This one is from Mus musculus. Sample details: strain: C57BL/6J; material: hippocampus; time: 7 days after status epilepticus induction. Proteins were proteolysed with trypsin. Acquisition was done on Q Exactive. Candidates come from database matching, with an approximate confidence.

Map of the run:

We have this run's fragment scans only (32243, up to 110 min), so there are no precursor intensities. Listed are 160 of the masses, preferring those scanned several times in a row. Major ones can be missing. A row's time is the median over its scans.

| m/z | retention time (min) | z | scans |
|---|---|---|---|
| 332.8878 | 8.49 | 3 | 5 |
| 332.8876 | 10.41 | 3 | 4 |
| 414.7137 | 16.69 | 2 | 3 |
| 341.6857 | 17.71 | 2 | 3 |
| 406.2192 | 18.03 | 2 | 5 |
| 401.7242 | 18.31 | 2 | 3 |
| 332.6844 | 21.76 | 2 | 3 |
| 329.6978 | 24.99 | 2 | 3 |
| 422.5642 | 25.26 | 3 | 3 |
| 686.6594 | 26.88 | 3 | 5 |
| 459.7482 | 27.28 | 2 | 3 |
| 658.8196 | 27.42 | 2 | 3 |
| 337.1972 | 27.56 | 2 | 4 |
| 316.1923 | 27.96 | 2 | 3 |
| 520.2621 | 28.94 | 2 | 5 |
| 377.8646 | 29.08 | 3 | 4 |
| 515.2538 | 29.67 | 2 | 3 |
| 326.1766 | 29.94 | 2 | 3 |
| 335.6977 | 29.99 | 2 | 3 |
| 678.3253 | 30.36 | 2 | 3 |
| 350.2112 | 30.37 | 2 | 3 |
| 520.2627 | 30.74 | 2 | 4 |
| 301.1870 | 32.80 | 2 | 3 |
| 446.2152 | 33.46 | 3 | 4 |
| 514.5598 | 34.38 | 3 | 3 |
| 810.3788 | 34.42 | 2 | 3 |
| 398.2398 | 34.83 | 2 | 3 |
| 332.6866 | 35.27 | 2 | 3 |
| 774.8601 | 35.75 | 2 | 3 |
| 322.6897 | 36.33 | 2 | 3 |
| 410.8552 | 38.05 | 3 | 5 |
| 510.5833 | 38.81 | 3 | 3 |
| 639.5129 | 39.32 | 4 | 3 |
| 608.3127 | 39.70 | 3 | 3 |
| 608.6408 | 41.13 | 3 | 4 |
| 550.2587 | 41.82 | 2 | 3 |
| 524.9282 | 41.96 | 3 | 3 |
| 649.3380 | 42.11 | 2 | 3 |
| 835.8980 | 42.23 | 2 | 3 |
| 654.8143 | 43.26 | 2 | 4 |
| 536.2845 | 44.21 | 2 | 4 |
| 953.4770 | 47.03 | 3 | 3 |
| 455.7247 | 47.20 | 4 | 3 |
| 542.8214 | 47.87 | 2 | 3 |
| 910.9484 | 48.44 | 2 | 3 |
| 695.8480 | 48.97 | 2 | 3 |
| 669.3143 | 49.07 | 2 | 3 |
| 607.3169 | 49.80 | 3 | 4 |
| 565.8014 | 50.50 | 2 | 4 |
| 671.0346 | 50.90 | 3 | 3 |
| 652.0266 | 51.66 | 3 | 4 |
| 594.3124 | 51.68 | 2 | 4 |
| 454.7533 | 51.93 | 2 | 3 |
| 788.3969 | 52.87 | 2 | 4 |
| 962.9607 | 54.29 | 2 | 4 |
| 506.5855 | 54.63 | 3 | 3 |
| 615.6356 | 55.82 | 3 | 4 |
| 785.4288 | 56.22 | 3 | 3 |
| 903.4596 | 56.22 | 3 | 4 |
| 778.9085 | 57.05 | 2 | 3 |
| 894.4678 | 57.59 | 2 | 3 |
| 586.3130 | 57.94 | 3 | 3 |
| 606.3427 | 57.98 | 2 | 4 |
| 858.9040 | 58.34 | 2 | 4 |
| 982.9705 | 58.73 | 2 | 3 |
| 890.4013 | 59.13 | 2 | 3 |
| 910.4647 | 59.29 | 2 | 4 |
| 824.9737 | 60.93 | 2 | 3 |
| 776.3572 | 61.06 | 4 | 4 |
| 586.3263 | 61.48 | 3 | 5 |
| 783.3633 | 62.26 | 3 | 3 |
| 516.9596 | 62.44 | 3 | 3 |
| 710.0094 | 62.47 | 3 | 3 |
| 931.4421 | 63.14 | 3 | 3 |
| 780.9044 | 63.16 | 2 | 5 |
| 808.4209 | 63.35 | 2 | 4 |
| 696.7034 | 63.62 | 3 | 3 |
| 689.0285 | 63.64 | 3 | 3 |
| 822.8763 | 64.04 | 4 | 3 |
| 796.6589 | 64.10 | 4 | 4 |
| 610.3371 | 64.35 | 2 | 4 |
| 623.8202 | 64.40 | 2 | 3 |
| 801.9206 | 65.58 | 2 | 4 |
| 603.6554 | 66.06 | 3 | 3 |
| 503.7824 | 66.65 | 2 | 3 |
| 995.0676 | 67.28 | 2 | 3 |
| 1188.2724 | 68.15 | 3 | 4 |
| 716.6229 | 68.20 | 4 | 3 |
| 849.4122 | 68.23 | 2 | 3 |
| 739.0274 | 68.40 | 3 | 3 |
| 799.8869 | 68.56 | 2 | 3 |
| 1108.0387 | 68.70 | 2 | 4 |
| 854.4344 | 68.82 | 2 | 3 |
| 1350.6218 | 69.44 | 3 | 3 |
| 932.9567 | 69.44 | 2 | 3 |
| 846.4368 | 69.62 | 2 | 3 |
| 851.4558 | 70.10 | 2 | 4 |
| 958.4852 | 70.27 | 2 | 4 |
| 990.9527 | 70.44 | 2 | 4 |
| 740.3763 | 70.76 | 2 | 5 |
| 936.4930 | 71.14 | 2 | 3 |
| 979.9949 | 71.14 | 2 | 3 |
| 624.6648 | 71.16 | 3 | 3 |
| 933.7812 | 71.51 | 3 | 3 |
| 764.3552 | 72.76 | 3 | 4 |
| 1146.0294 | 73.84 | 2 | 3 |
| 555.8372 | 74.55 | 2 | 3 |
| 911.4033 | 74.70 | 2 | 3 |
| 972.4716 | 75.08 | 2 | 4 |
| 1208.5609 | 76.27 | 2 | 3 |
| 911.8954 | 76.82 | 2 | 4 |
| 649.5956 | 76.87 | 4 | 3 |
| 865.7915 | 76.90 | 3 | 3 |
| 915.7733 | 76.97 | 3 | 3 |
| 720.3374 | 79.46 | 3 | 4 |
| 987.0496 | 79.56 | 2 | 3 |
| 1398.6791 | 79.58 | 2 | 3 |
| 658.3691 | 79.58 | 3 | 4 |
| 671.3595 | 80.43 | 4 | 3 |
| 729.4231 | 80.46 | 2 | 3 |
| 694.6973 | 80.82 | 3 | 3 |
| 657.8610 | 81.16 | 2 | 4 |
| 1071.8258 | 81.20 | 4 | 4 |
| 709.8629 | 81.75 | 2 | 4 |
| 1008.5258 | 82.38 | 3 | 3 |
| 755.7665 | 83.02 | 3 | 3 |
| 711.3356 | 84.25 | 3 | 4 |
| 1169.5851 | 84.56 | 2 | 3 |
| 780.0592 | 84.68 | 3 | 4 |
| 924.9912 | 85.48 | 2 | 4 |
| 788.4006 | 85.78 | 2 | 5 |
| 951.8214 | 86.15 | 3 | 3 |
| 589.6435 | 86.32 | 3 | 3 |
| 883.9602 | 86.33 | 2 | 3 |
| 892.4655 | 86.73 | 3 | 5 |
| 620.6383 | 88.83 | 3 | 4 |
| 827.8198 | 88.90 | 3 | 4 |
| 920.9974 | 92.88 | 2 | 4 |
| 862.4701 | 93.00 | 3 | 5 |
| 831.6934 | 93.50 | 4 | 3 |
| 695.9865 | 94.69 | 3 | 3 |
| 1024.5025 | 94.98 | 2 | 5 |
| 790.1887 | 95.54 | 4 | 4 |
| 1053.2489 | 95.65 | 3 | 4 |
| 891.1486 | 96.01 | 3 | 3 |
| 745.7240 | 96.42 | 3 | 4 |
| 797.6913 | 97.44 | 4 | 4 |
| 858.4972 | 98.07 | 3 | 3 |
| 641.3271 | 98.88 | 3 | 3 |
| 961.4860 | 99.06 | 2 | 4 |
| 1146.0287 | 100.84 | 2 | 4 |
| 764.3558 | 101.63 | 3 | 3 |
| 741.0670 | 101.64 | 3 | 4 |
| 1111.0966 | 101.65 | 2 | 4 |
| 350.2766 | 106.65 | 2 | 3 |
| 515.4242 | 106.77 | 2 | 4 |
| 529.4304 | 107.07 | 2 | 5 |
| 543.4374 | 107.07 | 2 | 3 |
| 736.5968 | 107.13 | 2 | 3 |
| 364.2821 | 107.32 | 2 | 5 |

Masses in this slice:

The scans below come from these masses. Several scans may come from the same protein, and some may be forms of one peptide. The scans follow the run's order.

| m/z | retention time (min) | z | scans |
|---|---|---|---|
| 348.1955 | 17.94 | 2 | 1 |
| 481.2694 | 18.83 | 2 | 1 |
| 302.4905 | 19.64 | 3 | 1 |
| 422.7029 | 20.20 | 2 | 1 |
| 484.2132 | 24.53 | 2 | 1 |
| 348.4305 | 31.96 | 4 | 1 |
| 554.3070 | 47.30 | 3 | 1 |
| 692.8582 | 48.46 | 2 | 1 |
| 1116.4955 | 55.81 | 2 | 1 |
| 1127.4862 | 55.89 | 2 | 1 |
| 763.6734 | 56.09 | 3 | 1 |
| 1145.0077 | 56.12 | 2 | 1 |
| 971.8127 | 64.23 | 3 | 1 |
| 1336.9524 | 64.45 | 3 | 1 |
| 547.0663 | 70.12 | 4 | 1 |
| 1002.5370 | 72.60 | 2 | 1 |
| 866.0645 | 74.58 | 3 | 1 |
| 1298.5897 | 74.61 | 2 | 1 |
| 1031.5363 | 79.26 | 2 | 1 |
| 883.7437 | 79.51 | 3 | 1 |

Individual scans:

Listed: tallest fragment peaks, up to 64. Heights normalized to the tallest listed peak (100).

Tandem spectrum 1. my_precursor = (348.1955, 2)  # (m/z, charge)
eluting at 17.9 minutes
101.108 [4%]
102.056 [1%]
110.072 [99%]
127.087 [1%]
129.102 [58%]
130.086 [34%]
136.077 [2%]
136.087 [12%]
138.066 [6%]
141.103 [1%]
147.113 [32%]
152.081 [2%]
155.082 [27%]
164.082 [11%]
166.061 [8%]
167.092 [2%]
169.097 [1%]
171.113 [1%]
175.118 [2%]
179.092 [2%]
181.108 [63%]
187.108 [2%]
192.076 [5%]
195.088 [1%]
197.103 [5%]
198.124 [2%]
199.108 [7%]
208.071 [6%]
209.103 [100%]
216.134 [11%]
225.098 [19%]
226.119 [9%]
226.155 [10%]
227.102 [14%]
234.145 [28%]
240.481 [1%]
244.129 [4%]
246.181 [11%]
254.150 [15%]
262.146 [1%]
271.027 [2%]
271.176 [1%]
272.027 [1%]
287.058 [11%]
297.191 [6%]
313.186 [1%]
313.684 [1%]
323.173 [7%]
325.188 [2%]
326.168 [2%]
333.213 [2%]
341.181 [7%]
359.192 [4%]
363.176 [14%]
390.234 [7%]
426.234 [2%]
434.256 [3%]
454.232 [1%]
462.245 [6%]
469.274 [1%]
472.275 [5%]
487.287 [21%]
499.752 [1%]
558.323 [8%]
Candidates, best first:
* HAPGVSK - confident, 99%
From: Microtubule-associated protein 1A (Map1a, Q9QYR6)
Annotated peaks: 101.11: imm K, 110.07: imm H, 127.09: PG-CO internal, 129.10: y1-H2O, 130.09: y1-NH3, 141.10: AP-CO internal, 147.11: y1, 155.08: PG internal, 169.10: AP internal, 181.11: a2, 187.11: y4-NH3 2+, 209.10: b2, 216.13: y2-H2O, 226.12: APG internal, 234.15: y2, 244.13: GVS internal, 254.15: PGV internal, 325.19: APGV internal, 333.21: y3, 341.18: PGVS internal, 363.18: b4, 390.23: y4, 462.25: b5, 469.27: y5-H2O, 487.29: y5, 558.32: y6

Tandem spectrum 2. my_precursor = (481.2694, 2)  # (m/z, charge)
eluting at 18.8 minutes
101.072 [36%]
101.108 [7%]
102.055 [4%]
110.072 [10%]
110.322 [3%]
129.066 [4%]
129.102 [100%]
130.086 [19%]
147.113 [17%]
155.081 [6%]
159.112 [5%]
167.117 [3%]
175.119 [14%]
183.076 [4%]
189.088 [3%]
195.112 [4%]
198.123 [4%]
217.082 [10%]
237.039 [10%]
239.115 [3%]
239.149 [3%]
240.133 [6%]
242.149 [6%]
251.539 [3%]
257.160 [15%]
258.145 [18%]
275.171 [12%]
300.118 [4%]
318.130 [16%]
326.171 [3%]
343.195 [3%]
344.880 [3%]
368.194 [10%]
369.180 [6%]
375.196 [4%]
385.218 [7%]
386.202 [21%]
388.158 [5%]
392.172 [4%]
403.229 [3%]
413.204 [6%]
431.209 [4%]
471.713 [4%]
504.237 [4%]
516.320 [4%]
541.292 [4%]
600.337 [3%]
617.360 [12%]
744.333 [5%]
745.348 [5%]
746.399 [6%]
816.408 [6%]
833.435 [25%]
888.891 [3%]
Candidates, best first:
* KSETLQQK - confident, 99%
From: Microtubule-associated protein 1A (Map1a, Q9QYR6)
Annotated peaks: 101.07: imm Q, 101.11: a1, 102.06: imm E, 129.10: y1-H2O, 130.09: y1-NH3, 147.11: y1, 198.12: b2-H2O, 257.16: y2-H2O, 258.15: y2-NH3, 275.17: y2, 300.12: SET-H2O internal, 318.13: SET internal, 343.20: TLQ internal, 385.22: y3-H2O, 386.20: y3-NH3, 403.23: y3, 541.29: b5-H2O, 600.34: y5-NH3, 617.36: y5, 746.40: y6, 816.41: y7-NH3, 833.44: y7

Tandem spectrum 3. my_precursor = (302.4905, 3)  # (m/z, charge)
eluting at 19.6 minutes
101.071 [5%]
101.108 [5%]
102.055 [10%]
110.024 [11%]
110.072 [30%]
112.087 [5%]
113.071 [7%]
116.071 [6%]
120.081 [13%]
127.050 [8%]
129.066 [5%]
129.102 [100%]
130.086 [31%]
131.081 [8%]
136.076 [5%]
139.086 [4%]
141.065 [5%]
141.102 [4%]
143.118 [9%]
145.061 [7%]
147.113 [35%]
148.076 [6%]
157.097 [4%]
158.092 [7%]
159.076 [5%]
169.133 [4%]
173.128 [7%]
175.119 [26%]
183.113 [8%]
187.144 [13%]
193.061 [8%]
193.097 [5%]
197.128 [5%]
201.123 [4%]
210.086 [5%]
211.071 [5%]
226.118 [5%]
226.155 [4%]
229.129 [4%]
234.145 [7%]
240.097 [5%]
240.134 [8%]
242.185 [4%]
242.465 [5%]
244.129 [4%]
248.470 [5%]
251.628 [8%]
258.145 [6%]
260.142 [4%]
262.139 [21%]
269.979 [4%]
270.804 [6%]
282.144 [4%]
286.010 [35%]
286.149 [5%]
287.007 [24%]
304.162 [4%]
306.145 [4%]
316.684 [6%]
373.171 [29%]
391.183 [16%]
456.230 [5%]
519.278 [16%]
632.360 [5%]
Candidates, best first:
* DGTLKEDK - confident, 99%
From: Microtubule-associated protein 1A (Map1a, Q9QYR6)
Annotated peaks: 101.11: imm K, 102.06: imm E, 129.10: y1-H2O, 130.09: y1-NH3, 145.06: a2, 147.11: y1, 244.13: y2-H2O, 251.63: y4-NH3 2+, 258.15: b5 2+, 260.14: y4 2+, 262.14: y2, 316.68: y5 2+, 373.17: y3-H2O, 391.18: y3, 519.28: y4, 632.36: y5

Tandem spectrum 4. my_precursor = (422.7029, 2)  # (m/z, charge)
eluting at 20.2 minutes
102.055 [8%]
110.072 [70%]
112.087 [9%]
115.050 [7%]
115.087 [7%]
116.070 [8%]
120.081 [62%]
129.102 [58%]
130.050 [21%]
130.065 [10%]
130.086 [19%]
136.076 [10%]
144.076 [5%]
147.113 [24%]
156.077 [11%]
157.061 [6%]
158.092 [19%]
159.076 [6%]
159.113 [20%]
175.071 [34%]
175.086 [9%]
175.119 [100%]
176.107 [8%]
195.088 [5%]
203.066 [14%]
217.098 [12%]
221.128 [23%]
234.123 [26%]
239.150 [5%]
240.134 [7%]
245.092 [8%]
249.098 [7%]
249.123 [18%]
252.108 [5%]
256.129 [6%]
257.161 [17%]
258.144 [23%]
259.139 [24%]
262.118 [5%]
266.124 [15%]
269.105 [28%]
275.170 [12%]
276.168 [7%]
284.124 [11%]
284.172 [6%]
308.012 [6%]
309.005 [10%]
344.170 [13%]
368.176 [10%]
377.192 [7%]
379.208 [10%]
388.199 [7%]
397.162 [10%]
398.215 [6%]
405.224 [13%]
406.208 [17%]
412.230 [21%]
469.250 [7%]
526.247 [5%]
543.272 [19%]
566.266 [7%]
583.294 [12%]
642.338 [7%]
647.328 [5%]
Candidates, best first:
* DSVMHQK - confident, 98%
From: Microtubule-associated protein 1A (Map1a, Q9QYR6)
Annotated peaks: 110.07: imm H, 129.10: y1-H2O, 130.09: y1-NH3, 147.11: y1, 175.07: a2, 203.07: b2, 257.16: y2-H2O, 258.14: y2-NH3, 275.17: y2, 284.12: b3-H2O, 368.18: VMH internal, 397.16: MHQ internal, 412.23: y3, 526.25: y4-NH3, 543.27: y4, 642.34: y5

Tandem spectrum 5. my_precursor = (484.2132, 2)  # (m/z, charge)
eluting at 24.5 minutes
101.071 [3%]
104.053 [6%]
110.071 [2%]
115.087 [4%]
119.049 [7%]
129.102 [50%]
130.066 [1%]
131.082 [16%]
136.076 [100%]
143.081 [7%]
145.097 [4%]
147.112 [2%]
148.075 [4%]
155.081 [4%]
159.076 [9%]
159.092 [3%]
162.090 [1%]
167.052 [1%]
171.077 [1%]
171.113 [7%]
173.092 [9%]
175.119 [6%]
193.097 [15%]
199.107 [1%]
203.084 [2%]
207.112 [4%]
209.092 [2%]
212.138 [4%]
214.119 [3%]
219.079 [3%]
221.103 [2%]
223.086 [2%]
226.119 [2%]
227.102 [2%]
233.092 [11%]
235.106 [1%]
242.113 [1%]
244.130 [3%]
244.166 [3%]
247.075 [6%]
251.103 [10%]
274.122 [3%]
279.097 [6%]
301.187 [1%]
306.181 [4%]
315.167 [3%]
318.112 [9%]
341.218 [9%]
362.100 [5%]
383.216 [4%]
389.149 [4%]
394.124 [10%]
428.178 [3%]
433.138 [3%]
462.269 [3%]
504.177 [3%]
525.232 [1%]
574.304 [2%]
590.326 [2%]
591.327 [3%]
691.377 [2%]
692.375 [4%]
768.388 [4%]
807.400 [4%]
Candidates, best first: no confident match

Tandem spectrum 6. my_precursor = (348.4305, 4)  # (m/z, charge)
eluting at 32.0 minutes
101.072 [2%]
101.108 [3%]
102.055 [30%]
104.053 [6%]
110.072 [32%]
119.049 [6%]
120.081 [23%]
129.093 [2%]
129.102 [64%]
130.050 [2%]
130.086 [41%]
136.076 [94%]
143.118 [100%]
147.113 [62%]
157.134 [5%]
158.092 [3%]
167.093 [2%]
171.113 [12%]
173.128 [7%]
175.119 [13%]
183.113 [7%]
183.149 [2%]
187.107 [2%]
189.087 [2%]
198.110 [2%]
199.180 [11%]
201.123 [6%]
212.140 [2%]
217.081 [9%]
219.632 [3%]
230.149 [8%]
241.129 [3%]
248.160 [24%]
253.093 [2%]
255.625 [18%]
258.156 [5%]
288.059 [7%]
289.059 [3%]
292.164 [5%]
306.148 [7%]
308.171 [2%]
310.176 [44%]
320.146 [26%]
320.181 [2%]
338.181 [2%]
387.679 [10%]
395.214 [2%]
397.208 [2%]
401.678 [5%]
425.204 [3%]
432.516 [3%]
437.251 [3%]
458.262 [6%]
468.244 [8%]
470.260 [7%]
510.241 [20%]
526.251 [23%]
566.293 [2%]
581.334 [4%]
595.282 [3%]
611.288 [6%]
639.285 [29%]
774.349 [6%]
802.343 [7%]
Candidates, best first:
* TRHDEYLEVTK - confident, 99%
From: Microtubule-associated protein 1A (Map1a, Q9QYR6)
Annotated peaks: 101.11: imm K, 102.06: imm E, 110.07: imm H, 129.10: y1-H2O, 130.09: y1-NH3, 136.08: imm Y, 147.11: y1, 173.13: VT-CO internal, 183.11: VT-H2O internal, 198.11: b3 2+, 201.12: VT internal, 230.15: y2-H2O, 241.13: b2-NH3, 248.16: y2, 253.09: HD internal, 255.63: b4 2+, 258.16: b2, 320.15: b5 2+, 395.21: b3, 401.68: b6 2+, 458.26: y4-H2O, 510.24: b4, 611.29: a5, 639.29: b5, 774.35: a6, 802.34: b6

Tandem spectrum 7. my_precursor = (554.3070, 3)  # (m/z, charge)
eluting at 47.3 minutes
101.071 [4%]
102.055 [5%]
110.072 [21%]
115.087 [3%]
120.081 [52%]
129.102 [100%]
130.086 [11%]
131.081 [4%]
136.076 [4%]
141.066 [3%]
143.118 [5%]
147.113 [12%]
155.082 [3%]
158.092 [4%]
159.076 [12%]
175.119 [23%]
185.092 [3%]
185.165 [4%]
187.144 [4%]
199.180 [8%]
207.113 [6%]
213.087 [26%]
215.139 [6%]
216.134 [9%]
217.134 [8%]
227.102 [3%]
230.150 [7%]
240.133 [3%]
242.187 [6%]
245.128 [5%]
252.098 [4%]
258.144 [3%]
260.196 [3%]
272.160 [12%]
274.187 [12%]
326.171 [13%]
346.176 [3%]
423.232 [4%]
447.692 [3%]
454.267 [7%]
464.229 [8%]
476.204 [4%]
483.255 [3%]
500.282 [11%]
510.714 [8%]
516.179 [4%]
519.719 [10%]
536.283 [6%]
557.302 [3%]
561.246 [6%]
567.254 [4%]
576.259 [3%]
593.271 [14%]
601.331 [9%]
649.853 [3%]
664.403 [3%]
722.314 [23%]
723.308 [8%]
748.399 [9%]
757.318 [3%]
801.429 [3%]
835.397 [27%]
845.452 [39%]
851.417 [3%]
Candidates, best first:
* FSKPDLKPFTPEVR - confident, 99%
From: Microtubule-associated protein 1A (Map1a, Q9QYR6)
Annotated peaks: 102.06: imm E, 120.08: imm F, 158.09: y1-NH3, 175.12: y1, 207.11: a2, 274.19: y2, 326.17: PDL internal, 346.18: b3-NH3, 423.23: y7 2+, 454.27: KPDL internal, 483.26: y4-NH3, 500.28: y4, 601.33: y5, 649.85: y11 2+, 748.40: y6, 845.45: y7

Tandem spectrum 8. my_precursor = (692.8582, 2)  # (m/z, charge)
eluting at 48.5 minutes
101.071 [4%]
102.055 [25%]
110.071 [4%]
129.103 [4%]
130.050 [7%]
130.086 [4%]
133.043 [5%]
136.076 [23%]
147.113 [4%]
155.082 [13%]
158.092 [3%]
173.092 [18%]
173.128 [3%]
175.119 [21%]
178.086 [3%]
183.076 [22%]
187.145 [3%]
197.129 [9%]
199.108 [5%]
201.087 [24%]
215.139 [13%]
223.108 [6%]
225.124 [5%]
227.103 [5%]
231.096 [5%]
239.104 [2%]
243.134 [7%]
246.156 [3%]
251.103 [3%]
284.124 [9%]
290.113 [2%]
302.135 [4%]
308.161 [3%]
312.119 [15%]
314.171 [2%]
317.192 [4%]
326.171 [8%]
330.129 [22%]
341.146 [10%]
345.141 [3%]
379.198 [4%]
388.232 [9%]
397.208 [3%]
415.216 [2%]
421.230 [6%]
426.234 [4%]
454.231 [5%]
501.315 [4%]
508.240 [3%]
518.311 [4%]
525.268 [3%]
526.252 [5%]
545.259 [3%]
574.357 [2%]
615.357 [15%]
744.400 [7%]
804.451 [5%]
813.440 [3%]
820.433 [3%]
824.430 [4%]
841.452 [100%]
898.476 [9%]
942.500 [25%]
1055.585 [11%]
Candidates, best first:
* EAELTPENIAAAR - confident, 99%
From: Microtubule-associated protein 1A (Map1a, Q9QYR6)
Annotated peaks: 102.06: a1, 158.09: y1-NH3, 173.09: a2, 175.12: y1, 183.08: b2-H2O, 187.15: LT-CO internal, 197.13: LT-H2O internal, 199.11: TP internal, 201.09: b2, 215.14: LT internal, 225.12: EL-H2O internal, 227.10: PE internal, 243.13: EL internal, 246.16: y2, 302.14: a3, 312.12: b3-H2O, 314.17: AEL internal, 317.19: y3, 330.13: b3, 341.15: PEN internal, 388.23: y4, 415.22: AELT internal, 421.23: y8 2+, 454.23: PENI internal, 501.32: y5, 525.27: PENIA internal, 526.25: b5-H2O, 615.36: y6, 744.40: y7, 824.43: y8-NH3, 841.45: y8, 942.50: y9, 1055.59: y10

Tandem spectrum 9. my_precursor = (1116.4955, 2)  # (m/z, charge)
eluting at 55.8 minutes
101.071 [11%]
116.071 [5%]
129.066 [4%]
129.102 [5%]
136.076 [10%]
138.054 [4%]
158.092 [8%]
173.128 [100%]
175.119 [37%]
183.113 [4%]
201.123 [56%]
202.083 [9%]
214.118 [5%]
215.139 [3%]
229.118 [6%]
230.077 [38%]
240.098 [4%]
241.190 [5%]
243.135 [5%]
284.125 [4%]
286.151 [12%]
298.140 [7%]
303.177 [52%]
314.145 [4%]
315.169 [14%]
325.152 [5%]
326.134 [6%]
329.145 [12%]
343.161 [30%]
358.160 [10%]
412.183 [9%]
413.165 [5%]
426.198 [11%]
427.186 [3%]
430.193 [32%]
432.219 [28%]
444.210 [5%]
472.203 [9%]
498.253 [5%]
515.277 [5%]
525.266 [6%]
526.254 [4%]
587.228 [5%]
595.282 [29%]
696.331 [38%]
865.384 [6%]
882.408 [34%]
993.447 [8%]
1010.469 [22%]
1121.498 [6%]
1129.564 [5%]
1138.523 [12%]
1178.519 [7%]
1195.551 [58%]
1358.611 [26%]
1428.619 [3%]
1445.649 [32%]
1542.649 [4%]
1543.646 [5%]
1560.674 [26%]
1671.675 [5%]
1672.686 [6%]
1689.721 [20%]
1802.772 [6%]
Candidates, best first:
* TVNDLEDSYGQQWTYEQR - confident, 99%
From: Sodium/potassium-transporting ATPase subunit alpha-3 (Atp1a3, Q6PIC6)
Annotated peaks: 101.07: imm Q, 136.08: imm Y, 158.09: y1-NH3, 173.13: a2, 175.12: y1, 183.11: b2-H2O, 201.12: b2, 202.08: ND-CO internal, 214.12: VN internal, 215.14: LE-CO internal, 229.12: DL internal, 230.08: ND internal, 243.14: LE internal, 286.15: y2-NH3, 298.14: b3-NH3, 303.18: y2, 314.15: GQQ internal, 315.17: b3, 329.15: VND internal, 343.16: NDL internal, 358.16: DLE internal, 412.18: b4-H2O, 413.17: b4-NH3, 430.19: b4, 432.22: y3, 472.20: NDLE internal, 525.27: b5-H2O, 526.25: b5-NH3, 595.28: y4, 696.33: y5, 865.38: y6-NH3, 882.41: y6, 993.45: y7-NH3, 1010.47: y7, 1121.50: y8-NH3, 1138.52: y8, 1178.52: y9-NH3, 1195.55: y9, 1358.61: y10, 1428.62: y11-NH3, 1445.65: y11, 1542.65: y12-H2O, 1543.65: y12-NH3, 1560.67: y12, 1672.69: y13-NH3, 1689.72: y13

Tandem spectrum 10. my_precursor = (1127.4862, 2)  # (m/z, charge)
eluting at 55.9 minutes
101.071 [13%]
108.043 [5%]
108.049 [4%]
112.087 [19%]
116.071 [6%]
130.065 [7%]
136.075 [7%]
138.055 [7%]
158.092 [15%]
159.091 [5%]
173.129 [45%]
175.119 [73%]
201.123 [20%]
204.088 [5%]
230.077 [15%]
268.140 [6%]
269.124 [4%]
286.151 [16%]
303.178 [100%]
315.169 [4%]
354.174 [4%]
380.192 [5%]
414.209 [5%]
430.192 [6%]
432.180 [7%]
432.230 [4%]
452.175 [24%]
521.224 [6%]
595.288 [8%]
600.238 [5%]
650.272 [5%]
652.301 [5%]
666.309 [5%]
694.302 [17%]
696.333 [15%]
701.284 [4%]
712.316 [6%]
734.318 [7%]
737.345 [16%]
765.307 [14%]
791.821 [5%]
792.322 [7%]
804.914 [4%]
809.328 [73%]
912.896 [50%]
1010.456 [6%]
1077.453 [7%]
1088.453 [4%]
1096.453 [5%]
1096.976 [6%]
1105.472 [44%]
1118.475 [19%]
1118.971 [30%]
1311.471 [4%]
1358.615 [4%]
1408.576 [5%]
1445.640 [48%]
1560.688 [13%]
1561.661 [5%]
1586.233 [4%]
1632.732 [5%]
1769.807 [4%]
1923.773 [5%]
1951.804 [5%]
Against scan 9, this peptide measures about 21.98 Da heavier. Shared peaks include scan 9's y1, y2, y4, y5, y7, y10, y11 and y12. Moved by the same mass: scan 9's b4 to 452.18.
Candidates, best first:
* TVNDLEDSYGQQWTYEQR + a sodium ion in place of a proton (+21.982 Da) (site open) - fairly confident, 90%
From: Sodium/potassium-transporting ATPase subunit alpha-3 (Atp1a3, Q6PIC6)
Annotated peaks: 101.07: imm Q, 112.09: imm R-NH3, 136.08: imm Y, 158.09: y1-NH3, 159.09: imm W, 173.13: a2, 175.12: y1, 201.12: b2, 286.15: y2-NH3, 303.18: y2, 315.17: b3, 414.21: y3-H2O, 452.18: b4, 595.29: y4, 666.31: a6, 694.30: b6, 696.33: y5, 809.33: b7, 1010.46: y7, 1118.48: precursor-H2O 2+, 1118.97: precursor-NH3 2+, 1358.62: y10, 1445.64: y11, 1560.69: y12, 1951.80: b16

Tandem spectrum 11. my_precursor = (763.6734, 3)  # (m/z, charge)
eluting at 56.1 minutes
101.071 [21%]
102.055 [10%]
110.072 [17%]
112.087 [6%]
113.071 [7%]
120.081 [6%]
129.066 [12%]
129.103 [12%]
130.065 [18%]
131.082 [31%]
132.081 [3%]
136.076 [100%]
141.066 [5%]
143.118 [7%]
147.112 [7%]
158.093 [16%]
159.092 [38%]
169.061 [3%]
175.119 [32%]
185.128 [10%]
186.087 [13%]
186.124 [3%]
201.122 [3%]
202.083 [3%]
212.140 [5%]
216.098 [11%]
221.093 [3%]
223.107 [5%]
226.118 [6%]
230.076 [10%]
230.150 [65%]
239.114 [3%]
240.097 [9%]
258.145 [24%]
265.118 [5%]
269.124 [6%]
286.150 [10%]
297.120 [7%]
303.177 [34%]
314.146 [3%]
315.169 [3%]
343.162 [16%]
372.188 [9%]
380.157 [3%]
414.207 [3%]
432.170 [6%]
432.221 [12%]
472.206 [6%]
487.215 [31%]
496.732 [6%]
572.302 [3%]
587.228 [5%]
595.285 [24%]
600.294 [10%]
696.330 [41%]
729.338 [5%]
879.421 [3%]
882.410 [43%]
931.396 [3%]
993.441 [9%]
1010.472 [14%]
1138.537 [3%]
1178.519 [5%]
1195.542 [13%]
Against scan 9, the neutral mass is about 57.02 Da heavier. The peaks in common include scan 9's y2, y3, y4, y5, y6, y7, y8 and y9. Shifted by that mass: scan 9's b2 to 258.15, b3 to 372.19, b4 to 487.22.
Candidates, best first:
* (cam)-TVNDLEDSYGQQWTYEQR - leaning, 70%
From: Sodium/potassium-transporting ATPase subunit alpha-3 (Atp1a3, Q6PIC6), if the peptide is right
Annotated peaks: 101.07: imm Q, 102.06: imm E, 112.09: imm R-NH3, 131.08: a1, 136.08: imm Y, 158.09: y1-NH3, 159.09: imm W, 175.12: y1, 186.09: GQ internal, 202.08: ND-CO internal, 221.09: YG internal, 230.08: ND internal, 230.15: a2, 258.15: b2, 265.12: TY internal, 286.15: y2-NH3, 303.18: y2, 314.15: GQQ internal, 343.16: NDL internal, 372.19: b3, 414.21: y3-H2O, 432.22: y3, 472.21: NDLE internal, 487.22: b4, 496.73: y7-H2O 2+, 572.30: a5, 595.29: y4, 600.29: b5, 696.33: y5, 729.34: b6, 882.41: y6, 931.40: b8, 993.44: y7-NH3, 1010.47: y7, 1138.54: y8, 1178.52: y9-NH3, 1195.54: y9

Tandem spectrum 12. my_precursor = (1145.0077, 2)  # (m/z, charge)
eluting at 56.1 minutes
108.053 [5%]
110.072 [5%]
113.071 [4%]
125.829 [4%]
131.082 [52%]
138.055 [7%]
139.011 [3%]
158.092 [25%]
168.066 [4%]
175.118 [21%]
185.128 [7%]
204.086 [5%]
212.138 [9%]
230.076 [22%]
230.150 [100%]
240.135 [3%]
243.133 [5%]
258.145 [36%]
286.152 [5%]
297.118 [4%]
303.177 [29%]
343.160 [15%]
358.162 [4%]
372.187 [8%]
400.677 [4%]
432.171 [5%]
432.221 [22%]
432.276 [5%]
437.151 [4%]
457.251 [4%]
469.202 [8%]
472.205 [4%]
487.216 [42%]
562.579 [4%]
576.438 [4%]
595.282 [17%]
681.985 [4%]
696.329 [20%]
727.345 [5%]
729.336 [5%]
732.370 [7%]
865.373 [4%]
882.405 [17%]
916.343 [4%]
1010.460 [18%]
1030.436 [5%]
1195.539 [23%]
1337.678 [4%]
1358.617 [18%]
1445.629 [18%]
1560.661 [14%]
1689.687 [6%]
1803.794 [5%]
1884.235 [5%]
Compared with scan 9, the neutral mass is about 57.02 Da heavier. Shared peaks include that scan's y5, y6, y7, y9, y10, y11, y12 and y13. Shifted by that mass: scan 9's b2 to 258.15, b3 to 372.19, b4 to 487.22.
Candidates, best first:
* (cam)-TVNDLEDSYGQQWTYEQR - leaning, 65%
From: Sodium/potassium-transporting ATPase subunit alpha-3 (Atp1a3, Q6PIC6), if the peptide is right
Annotated peaks: 131.08: a1, 158.09: y1-NH3, 175.12: y1, 230.08: ND internal, 230.15: a2, 240.14: b2-H2O, 243.13: LE internal, 258.15: b2, 286.15: y2-NH3, 303.18: y2, 343.16: NDL internal, 358.16: DLE internal, 372.19: b3, 432.22: y3, 469.20: b4-H2O, 472.21: NDLE internal, 487.22: b4, 595.28: y4, 696.33: y5, 729.34: b6, 865.37: y6-NH3, 882.41: y6, 1010.46: y7, 1195.54: y9, 1358.62: y10, 1445.63: y11, 1560.66: y12, 1689.69: y13

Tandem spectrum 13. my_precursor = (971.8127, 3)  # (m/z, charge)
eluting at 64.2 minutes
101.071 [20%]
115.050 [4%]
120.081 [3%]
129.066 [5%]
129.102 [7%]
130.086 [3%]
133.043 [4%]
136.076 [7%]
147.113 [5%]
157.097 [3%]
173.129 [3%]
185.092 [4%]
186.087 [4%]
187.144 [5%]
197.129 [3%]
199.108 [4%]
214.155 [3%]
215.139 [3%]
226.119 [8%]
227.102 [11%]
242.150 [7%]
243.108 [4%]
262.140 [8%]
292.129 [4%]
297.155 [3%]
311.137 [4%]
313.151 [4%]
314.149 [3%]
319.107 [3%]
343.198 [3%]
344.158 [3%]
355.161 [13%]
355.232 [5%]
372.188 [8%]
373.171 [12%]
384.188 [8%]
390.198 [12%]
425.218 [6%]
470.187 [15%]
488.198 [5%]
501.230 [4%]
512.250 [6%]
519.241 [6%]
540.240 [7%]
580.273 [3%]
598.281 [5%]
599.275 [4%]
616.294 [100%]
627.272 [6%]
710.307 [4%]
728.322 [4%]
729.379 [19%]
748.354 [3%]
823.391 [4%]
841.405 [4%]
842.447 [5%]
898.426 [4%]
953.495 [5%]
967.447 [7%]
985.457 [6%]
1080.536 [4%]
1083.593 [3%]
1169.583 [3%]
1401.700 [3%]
Candidates, best first:
* SPQAQDTLGSLAGGQTGC(cam)TIQLLPEQDK - confident, 99%
From: Microtubule-associated protein 1A (Map1a, Q9QYR6)
Annotated peaks: 101.07: imm Q, 115.05: GG internal, 129.07: AG internal, 129.10: y1-H2O, 130.09: y1-NH3, 133.04: imm C(cam), 147.11: y1, 157.10: a2, 185.09: b2, 186.09: GQ internal, 187.14: TL-CO internal, 197.13: TL-H2O internal, 199.11: PE-CO internal, 214.16: IQ-CO internal, 215.14: TL internal, 226.12: PQ internal, 227.10: PE internal, 242.15: IQ internal, 243.11: GGQ internal, 262.14: y2, 297.16: PQA internal, 313.15: b3, 314.15: AGGQ internal, 319.11: TGC(cam) internal, 343.20: TIQ internal, 344.16: GGQT internal, 355.16: PEQ internal, 355.23: IQL internal, 372.19: y3-H2O, 373.17: y3-NH3, 384.19: b4, 390.20: y3, 470.19: PEQD internal, 501.23: y4-H2O, 512.25: b5, 519.24: y4, 540.24: PQAQD internal, 598.28: y5-H2O, 599.28: a6, 616.29: y5, 627.27: b6, 710.31: b7-H2O, 728.32: b7, 729.38: y6, 823.39: b8-H2O, 841.41: b8, 898.43: b9, 953.50: y8-NH3, 967.45: b10-H2O, 985.46: b10, 1080.54: b11-H2O, 1083.59: y9, 1169.58: b12, 1401.70: y12

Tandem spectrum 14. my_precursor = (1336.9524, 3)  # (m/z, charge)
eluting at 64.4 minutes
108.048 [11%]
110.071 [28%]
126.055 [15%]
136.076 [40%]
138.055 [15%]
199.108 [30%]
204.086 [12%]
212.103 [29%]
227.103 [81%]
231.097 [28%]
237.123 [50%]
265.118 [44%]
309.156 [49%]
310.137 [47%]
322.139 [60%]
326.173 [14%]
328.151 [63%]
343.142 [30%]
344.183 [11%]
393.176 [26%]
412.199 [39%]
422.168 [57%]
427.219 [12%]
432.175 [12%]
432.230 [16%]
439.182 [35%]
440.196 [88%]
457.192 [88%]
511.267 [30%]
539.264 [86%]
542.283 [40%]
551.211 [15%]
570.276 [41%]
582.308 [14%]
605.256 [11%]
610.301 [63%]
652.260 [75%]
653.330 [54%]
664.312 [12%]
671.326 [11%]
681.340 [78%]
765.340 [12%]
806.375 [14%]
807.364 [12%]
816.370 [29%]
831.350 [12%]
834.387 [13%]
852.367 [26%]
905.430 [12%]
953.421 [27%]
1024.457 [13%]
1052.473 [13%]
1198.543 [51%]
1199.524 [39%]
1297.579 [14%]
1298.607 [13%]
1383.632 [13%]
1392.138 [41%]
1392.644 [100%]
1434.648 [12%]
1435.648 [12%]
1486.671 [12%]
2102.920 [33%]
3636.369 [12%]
Candidates, best first:
* TYGAPETELTYPPNMVAAPLAEEEHVSSATSITEC(cam)DK - fairly confident, 90%
From: Microtubule-associated protein 1A (Map1a, Q9QYR6)
Annotated peaks: 110.07: imm H, 136.08: imm Y, 237.12: a2, 265.12: b2, 309.16: PPN internal, 310.14: PET-H2O internal, 322.14: b3, 326.17: TEL-H2O internal, 328.15: PET internal, 343.14: PNM internal, 344.18: TEL internal, 393.18: b4, 422.17: y3, 440.20: PPNM internal, 457.19: PETE internal, 539.26: PPNMV internal, 551.21: y4, 570.28: PETEL internal, 610.30: PPNMVA internal, 652.26: y5, 671.33: PETELT internal, 765.34: y6, 831.35: b8-H2O, 852.37: y7, 953.42: y8, 1024.46: y9, 1297.58: y12, 1383.63: y26-NH3 2+, 1392.14: y26 2+, 1392.64: y26 2+ M+1, 1434.65: y13, 1435.65: y13 M+1, 2102.92: y19

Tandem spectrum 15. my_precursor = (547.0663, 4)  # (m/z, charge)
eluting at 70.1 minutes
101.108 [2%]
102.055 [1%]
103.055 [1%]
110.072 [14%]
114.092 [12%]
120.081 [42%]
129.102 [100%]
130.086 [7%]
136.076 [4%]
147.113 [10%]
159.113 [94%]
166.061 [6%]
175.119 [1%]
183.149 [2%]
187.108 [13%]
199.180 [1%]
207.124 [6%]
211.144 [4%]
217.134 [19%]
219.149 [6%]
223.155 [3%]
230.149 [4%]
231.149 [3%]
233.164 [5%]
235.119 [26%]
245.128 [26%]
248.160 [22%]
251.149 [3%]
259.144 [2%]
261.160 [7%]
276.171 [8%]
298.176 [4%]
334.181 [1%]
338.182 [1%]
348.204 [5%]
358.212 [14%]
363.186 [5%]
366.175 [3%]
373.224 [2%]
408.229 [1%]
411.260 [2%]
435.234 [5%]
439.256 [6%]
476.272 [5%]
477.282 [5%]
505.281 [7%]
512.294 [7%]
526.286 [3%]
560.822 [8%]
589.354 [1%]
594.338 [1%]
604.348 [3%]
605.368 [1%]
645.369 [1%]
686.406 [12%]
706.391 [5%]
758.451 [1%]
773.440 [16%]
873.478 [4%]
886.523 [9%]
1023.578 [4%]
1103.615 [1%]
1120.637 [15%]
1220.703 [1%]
Candidates, best first:
* SVFKPFIFVPHISPLLDTK - confident, 99%
From: Secernin-3 (Scrn3, Q3TMH2)
Annotated peaks: 101.11: imm K, 110.07: imm H, 120.08: imm F, 129.10: y1-H2O, 130.09: y1-NH3, 147.11: y1, 159.11: a2, 183.15: PL-CO internal, 187.11: b2, 207.12: PH-CO internal, 211.14: PL internal, 217.13: PF-CO internal, 223.16: HI-CO internal, 230.15: y2-H2O, 233.16: FI-CO internal, 235.12: PH internal, 245.13: PF internal, 248.16: y2, 251.15: HI internal, 261.16: FI internal, 276.17: FK internal, 298.18: ISP internal, 338.18: HIS internal, 348.20: PHI internal, 358.21: PFI internal, 363.19: y3, 373.22: FKP internal, 408.23: FIF internal, 411.26: ISPL internal, 435.23: PHIS internal, 439.26: PLLD internal, 476.27: y4, 505.28: PFIF internal, 512.29: y9 2+, 560.82: y10 2+, 589.35: y5, 604.35: PFIFV internal, 645.37: PHISPL internal, 686.41: y6, 706.39: b6, 773.44: y7, 886.52: y8, 1023.58: y9, 1103.62: y10-NH3, 1120.64: y10

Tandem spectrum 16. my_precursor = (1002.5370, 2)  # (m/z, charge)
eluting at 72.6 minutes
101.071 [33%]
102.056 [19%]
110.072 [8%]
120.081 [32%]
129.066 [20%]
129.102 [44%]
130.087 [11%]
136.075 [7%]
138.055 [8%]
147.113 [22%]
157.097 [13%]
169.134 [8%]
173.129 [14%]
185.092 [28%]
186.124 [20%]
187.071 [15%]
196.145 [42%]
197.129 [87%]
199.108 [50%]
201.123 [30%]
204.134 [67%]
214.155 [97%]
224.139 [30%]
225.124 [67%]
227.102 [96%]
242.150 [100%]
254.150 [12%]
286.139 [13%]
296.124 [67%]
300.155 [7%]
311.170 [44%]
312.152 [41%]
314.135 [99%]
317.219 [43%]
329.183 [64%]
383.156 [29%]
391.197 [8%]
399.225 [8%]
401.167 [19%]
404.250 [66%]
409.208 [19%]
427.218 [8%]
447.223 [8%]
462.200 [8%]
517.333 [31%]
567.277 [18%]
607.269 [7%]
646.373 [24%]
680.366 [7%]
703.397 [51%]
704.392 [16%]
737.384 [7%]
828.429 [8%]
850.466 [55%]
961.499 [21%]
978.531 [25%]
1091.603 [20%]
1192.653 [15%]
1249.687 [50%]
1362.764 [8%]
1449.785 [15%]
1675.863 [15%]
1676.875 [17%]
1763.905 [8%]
Candidates, best first:
* QLSPESLGTLQFGELSLGK - confident, 99%
From: Microtubule-associated protein 1A (Map1a, Q9QYR6)
Annotated peaks: 101.07: a1, 102.06: imm E, 120.08: imm F, 129.10: y1-H2O, 130.09: y1-NH3, 147.11: y1, 157.10: SP-CO internal, 173.13: LS-CO internal, 185.09: SP internal, 186.12: y2-H2O, 187.07: GE internal, 199.11: PE-CO internal, 201.12: LS internal, 204.13: y2, 214.16: a2, 224.14: b2-H2O, 225.12: b2-NH3, 227.10: PE internal, 242.15: b2, 296.12: SPE-H2O internal, 300.16: GEL internal, 311.17: b3-H2O, 312.15: b3-NH3, 314.14: SPE internal, 317.22: y3, 329.18: b3, 401.17: SPES internal, 404.25: y4, 409.21: b4-NH3, 427.22: LSPE internal, 447.22: FGEL internal, 462.20: QFGE internal, 517.33: y5, 646.37: y6, 703.40: y7, 737.38: b7-H2O, 850.47: y8, 961.50: y9-NH3, 978.53: y9, 1091.60: y10, 1192.65: y11, 1249.69: y12, 1362.76: y13, 1449.79: y14

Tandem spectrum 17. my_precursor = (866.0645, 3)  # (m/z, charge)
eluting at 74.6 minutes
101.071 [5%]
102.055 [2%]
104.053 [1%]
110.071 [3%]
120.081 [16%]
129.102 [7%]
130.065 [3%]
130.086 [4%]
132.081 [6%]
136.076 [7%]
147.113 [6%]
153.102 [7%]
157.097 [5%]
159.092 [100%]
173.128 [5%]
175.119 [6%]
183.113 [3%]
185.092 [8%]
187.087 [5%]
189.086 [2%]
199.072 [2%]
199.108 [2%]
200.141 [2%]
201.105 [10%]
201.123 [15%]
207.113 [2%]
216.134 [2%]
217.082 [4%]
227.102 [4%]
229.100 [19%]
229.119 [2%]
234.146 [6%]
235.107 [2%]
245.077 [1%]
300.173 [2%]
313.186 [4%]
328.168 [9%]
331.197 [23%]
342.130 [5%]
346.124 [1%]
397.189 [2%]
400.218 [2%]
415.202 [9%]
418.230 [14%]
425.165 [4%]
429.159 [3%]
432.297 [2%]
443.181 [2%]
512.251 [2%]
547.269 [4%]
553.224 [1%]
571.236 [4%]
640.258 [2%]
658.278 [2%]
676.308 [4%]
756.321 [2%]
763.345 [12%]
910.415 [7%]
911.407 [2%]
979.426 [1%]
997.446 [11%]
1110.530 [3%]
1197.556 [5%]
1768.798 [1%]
Candidates, best first:
* DLWPMVSPEDTQSLSFSEESPSK - confident, 99%
From: Microtubule-associated protein 1A (Map1a, Q9QYR6)
Annotated peaks: 101.07: imm Q, 102.06: imm E, 104.05: imm M, 120.08: imm F, 129.10: y1-H2O, 130.09: y1-NH3, 147.11: y1, 157.10: y3-H2O 2+, 159.09: imm W, 185.09: SP internal, 189.09: DT-CO internal, 199.07: DT-H2O internal, 199.11: PE-CO internal, 201.11: y4-NH3 2+, 201.12: a2, 207.11: SF-CO internal, 216.13: y2-H2O, 217.08: DT internal, 227.10: PE internal, 229.10: PM internal, 229.12: b2, 234.15: y2, 235.11: SF internal, 245.08: ED internal, 300.17: LW internal, 313.19: y3-H2O, 328.17: PMV internal, 331.20: y3, 342.13: PED internal, 346.12: EDT internal, 397.19: b3-H2O, 400.22: y4-H2O, 415.20: b3, 418.23: y4, 429.16: SPED internal, 512.25: b4, 547.27: y5, 571.24: PEDTQ internal, 676.31: y6, 763.35: y7, 910.42: y8, 979.43: y9-H2O, 997.45: y9, 1110.53: y10, 1197.56: y11

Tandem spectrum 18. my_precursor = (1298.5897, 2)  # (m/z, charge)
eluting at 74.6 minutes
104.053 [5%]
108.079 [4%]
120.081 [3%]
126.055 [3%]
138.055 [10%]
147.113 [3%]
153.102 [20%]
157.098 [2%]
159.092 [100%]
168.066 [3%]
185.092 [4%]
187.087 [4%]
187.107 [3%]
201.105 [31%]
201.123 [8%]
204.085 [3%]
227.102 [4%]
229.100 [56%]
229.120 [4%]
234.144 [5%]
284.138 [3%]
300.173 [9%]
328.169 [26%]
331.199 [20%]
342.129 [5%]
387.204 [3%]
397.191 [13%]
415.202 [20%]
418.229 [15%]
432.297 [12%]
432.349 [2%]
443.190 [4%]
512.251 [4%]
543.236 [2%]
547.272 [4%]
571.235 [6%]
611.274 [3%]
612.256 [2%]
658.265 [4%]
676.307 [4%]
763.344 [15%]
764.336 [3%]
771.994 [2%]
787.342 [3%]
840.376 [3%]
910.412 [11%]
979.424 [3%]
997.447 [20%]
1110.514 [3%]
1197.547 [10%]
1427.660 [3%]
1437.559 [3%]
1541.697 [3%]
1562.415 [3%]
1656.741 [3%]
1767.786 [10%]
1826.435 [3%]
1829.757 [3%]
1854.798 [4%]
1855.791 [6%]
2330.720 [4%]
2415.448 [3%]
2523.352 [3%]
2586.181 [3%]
Same neutral mass as scan 17, in a different charge state and at about the same time. The peaks in common include scan 17's y4, y5, y6, y7, y8, y9, y10 and y11.
Candidates, best first:
* DLWPMVSPEDTQSLSFSEESPSK - confident, 99%
From: Microtubule-associated protein 1A (Map1a, Q9QYR6)
Annotated peaks: 104.05: imm M, 120.08: imm F, 147.11: y1, 157.10: SP-CO internal, 159.09: imm W, 185.09: SP internal, 187.11: VS internal, 201.11: PM-CO internal, 201.12: a2, 227.10: PE internal, 229.10: PM internal, 229.12: b2, 234.14: y2, 284.14: WP internal, 300.17: LW internal, 328.17: PMV internal, 331.20: y3, 342.13: PED internal, 387.20: a3, 397.19: b3-H2O, 415.20: b3, 418.23: y4, 512.25: b4, 547.27: y5, 571.24: PEDTQ internal, 658.27: PEDTQS internal, 676.31: y6, 763.34: y7, 910.41: y8, 979.42: y9-H2O, 997.45: y9, 1110.51: y10, 1197.55: y11, 1541.70: y14, 1767.79: y16, 1854.80: y17, 1855.79: y17 M+1

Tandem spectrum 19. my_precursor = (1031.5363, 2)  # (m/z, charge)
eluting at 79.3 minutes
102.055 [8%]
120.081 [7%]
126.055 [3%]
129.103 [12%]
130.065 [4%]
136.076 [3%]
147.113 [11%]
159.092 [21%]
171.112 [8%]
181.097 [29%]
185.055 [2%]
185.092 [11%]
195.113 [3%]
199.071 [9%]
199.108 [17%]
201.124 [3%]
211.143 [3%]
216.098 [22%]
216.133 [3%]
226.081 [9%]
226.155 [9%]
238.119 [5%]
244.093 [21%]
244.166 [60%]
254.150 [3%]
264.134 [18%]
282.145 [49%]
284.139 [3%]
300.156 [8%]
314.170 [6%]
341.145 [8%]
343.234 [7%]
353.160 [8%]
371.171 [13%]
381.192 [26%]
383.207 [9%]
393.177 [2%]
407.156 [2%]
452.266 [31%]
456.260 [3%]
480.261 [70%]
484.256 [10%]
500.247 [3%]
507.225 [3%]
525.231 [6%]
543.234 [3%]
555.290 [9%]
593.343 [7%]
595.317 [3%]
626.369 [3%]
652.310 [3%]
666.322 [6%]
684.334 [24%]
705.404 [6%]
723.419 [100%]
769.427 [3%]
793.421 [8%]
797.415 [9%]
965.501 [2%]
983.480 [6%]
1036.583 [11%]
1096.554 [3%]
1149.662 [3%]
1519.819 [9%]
Candidates, best first:
* NEPTTPSWLAEIPPWVPK - confident, 99%
From: Microtubule-associated protein 1A (Map1a, Q9QYR6)
Annotated peaks: 102.06: imm E, 129.10: y1-H2O, 147.11: y1, 159.09: imm W, 216.10: a2, 226.08: b2-H2O, 226.16: y2-H2O, 244.09: b2, 244.17: y2, 282.15: PTT-H2O internal, 300.16: PTT internal, 314.17: LAE internal, 341.15: b3, 343.23: y3, 353.16: PSW-H2O internal, 371.17: PSW internal, 381.19: PPW internal, 383.21: PWV internal, 480.26: PPWV internal, 484.26: PSWL internal, 500.25: WLAE internal, 525.23: b5-H2O, 555.29: PSWLA internal, 626.37: y5, 684.33: PSWLAE internal, 723.42: y6, 965.50: y17-H2O 2+, 1036.58: y9, 1149.66: y10, 1519.82: y13

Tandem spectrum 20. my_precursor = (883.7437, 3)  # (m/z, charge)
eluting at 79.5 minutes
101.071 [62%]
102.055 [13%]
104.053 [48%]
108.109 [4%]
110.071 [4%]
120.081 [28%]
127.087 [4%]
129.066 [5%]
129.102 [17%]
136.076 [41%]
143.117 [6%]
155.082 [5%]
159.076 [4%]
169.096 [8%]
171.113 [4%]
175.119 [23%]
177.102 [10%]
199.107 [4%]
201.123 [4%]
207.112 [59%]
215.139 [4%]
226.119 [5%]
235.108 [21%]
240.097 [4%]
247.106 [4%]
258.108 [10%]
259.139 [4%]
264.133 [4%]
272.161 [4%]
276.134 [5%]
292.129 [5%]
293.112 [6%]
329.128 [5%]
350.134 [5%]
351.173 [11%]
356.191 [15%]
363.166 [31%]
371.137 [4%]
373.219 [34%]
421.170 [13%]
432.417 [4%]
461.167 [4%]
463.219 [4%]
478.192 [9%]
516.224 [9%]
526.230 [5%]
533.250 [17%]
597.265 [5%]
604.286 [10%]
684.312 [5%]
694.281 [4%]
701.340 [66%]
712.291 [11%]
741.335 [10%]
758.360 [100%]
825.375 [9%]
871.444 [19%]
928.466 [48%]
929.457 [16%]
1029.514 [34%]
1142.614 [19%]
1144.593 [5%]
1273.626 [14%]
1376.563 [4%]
Candidates, best first:
* SFQYADIYEQMMLTGLGPAC(cam)PTR - confident, 99%
From: Microtubule-associated protein 1A (Map1a, Q9QYR6)
Annotated peaks: 101.07: imm Q, 102.06: imm E, 104.05: imm M, 120.08: imm F, 127.09: GP-CO internal, 136.08: imm Y, 143.12: GL-CO internal, 155.08: GP internal, 159.08: TG internal, 169.10: PA internal, 171.11: GL internal, 175.12: y1, 199.11: PT internal, 207.11: a2, 215.14: LT internal, 226.12: GPA internal, 235.11: b2, 240.10: EQ-H2O internal, 258.11: EQ internal, 259.14: y2-NH3, 264.13: QY-CO internal, 272.16: LTG internal, 276.13: FQ internal, 292.13: QY internal, 293.11: YE internal, 329.13: PAC(cam) internal, 350.13: YAD internal, 351.17: y6 2+, 356.19: y3-NH3, 363.17: b3, 373.22: y3, 421.17: YEQ internal, 463.22: YADI internal, 478.19: QYAD internal, 516.22: y4-NH3, 526.23: b4, 533.25: y4, 597.27: b5, 604.29: y5, 684.31: y6-NH3, 694.28: b6-H2O, 701.34: y6, 712.29: b6, 741.34: y7-NH3, 758.36: y7, 825.38: b7, 871.44: y8, 928.47: y9, 1029.51: y10, 1273.63: y12

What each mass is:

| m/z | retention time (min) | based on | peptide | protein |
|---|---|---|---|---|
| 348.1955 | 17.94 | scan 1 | HAPGVSK | Map1a |
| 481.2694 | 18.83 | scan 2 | KSETLQQK | Map1a |
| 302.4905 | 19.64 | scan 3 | DGTLKEDK | Map1a |
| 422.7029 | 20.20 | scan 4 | DSVMHQK | Map1a |
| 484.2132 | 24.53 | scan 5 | unknown | - |
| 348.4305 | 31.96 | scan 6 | TRHDEYLEVTK | Map1a |
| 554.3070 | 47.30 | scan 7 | FSKPDLKPFTPEVR | Map1a |
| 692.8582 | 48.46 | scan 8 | EAELTPENIAAAR | Map1a |
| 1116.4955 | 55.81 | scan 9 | TVNDLEDSYGQQWTYEQR | Atp1a3 |
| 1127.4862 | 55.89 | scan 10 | TVNDLEDSYGQQWTYEQR + a sodium ion in place of a proton (+21.982 Da) (site open) | Atp1a3 |
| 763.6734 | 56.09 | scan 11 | (cam)-TVNDLEDSYGQQWTYEQR (uncertain) | Atp1a3, if the peptide is right |
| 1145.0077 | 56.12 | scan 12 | (cam)-TVNDLEDSYGQQWTYEQR (uncertain) | Atp1a3, if the peptide is right |
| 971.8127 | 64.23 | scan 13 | SPQAQDTLGSLAGGQTGC(cam)TIQLLPEQDK | Map1a |
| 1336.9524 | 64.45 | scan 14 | TYGAPETELTYPPNMVAAPLAEEEHVSSATSITEC(cam)DK | Map1a |
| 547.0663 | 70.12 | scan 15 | SVFKPFIFVPHISPLLDTK | Scrn3 |
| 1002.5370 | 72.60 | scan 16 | QLSPESLGTLQFGELSLGK | Map1a |
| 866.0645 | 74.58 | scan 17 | DLWPMVSPEDTQSLSFSEESPSK | Map1a |
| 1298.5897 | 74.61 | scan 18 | DLWPMVSPEDTQSLSFSEESPSK | Map1a |
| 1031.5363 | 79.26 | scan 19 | NEPTTPSWLAEIPPWVPK | Map1a |
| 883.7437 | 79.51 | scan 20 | SFQYADIYEQMMLTGLGPAC(cam)PTR | Map1a |

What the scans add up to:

- Scans 1, 2, 3, 4, 6, 7, 8, 13, 14, 16, 17, 18, 19 and 20: 13 peptides of Microtubule-associated protein 1A (Map1a, Q9QYR6). These scans cover residues 459-472, 629-641, 800-836, 1029-1035, 1062-1089, 1171-1193, 1203-1221, 1348-1355, 1369-1375, 1548-1555, 1802-1819, 1935-1957 and 2186-2196 of its 2776 residues.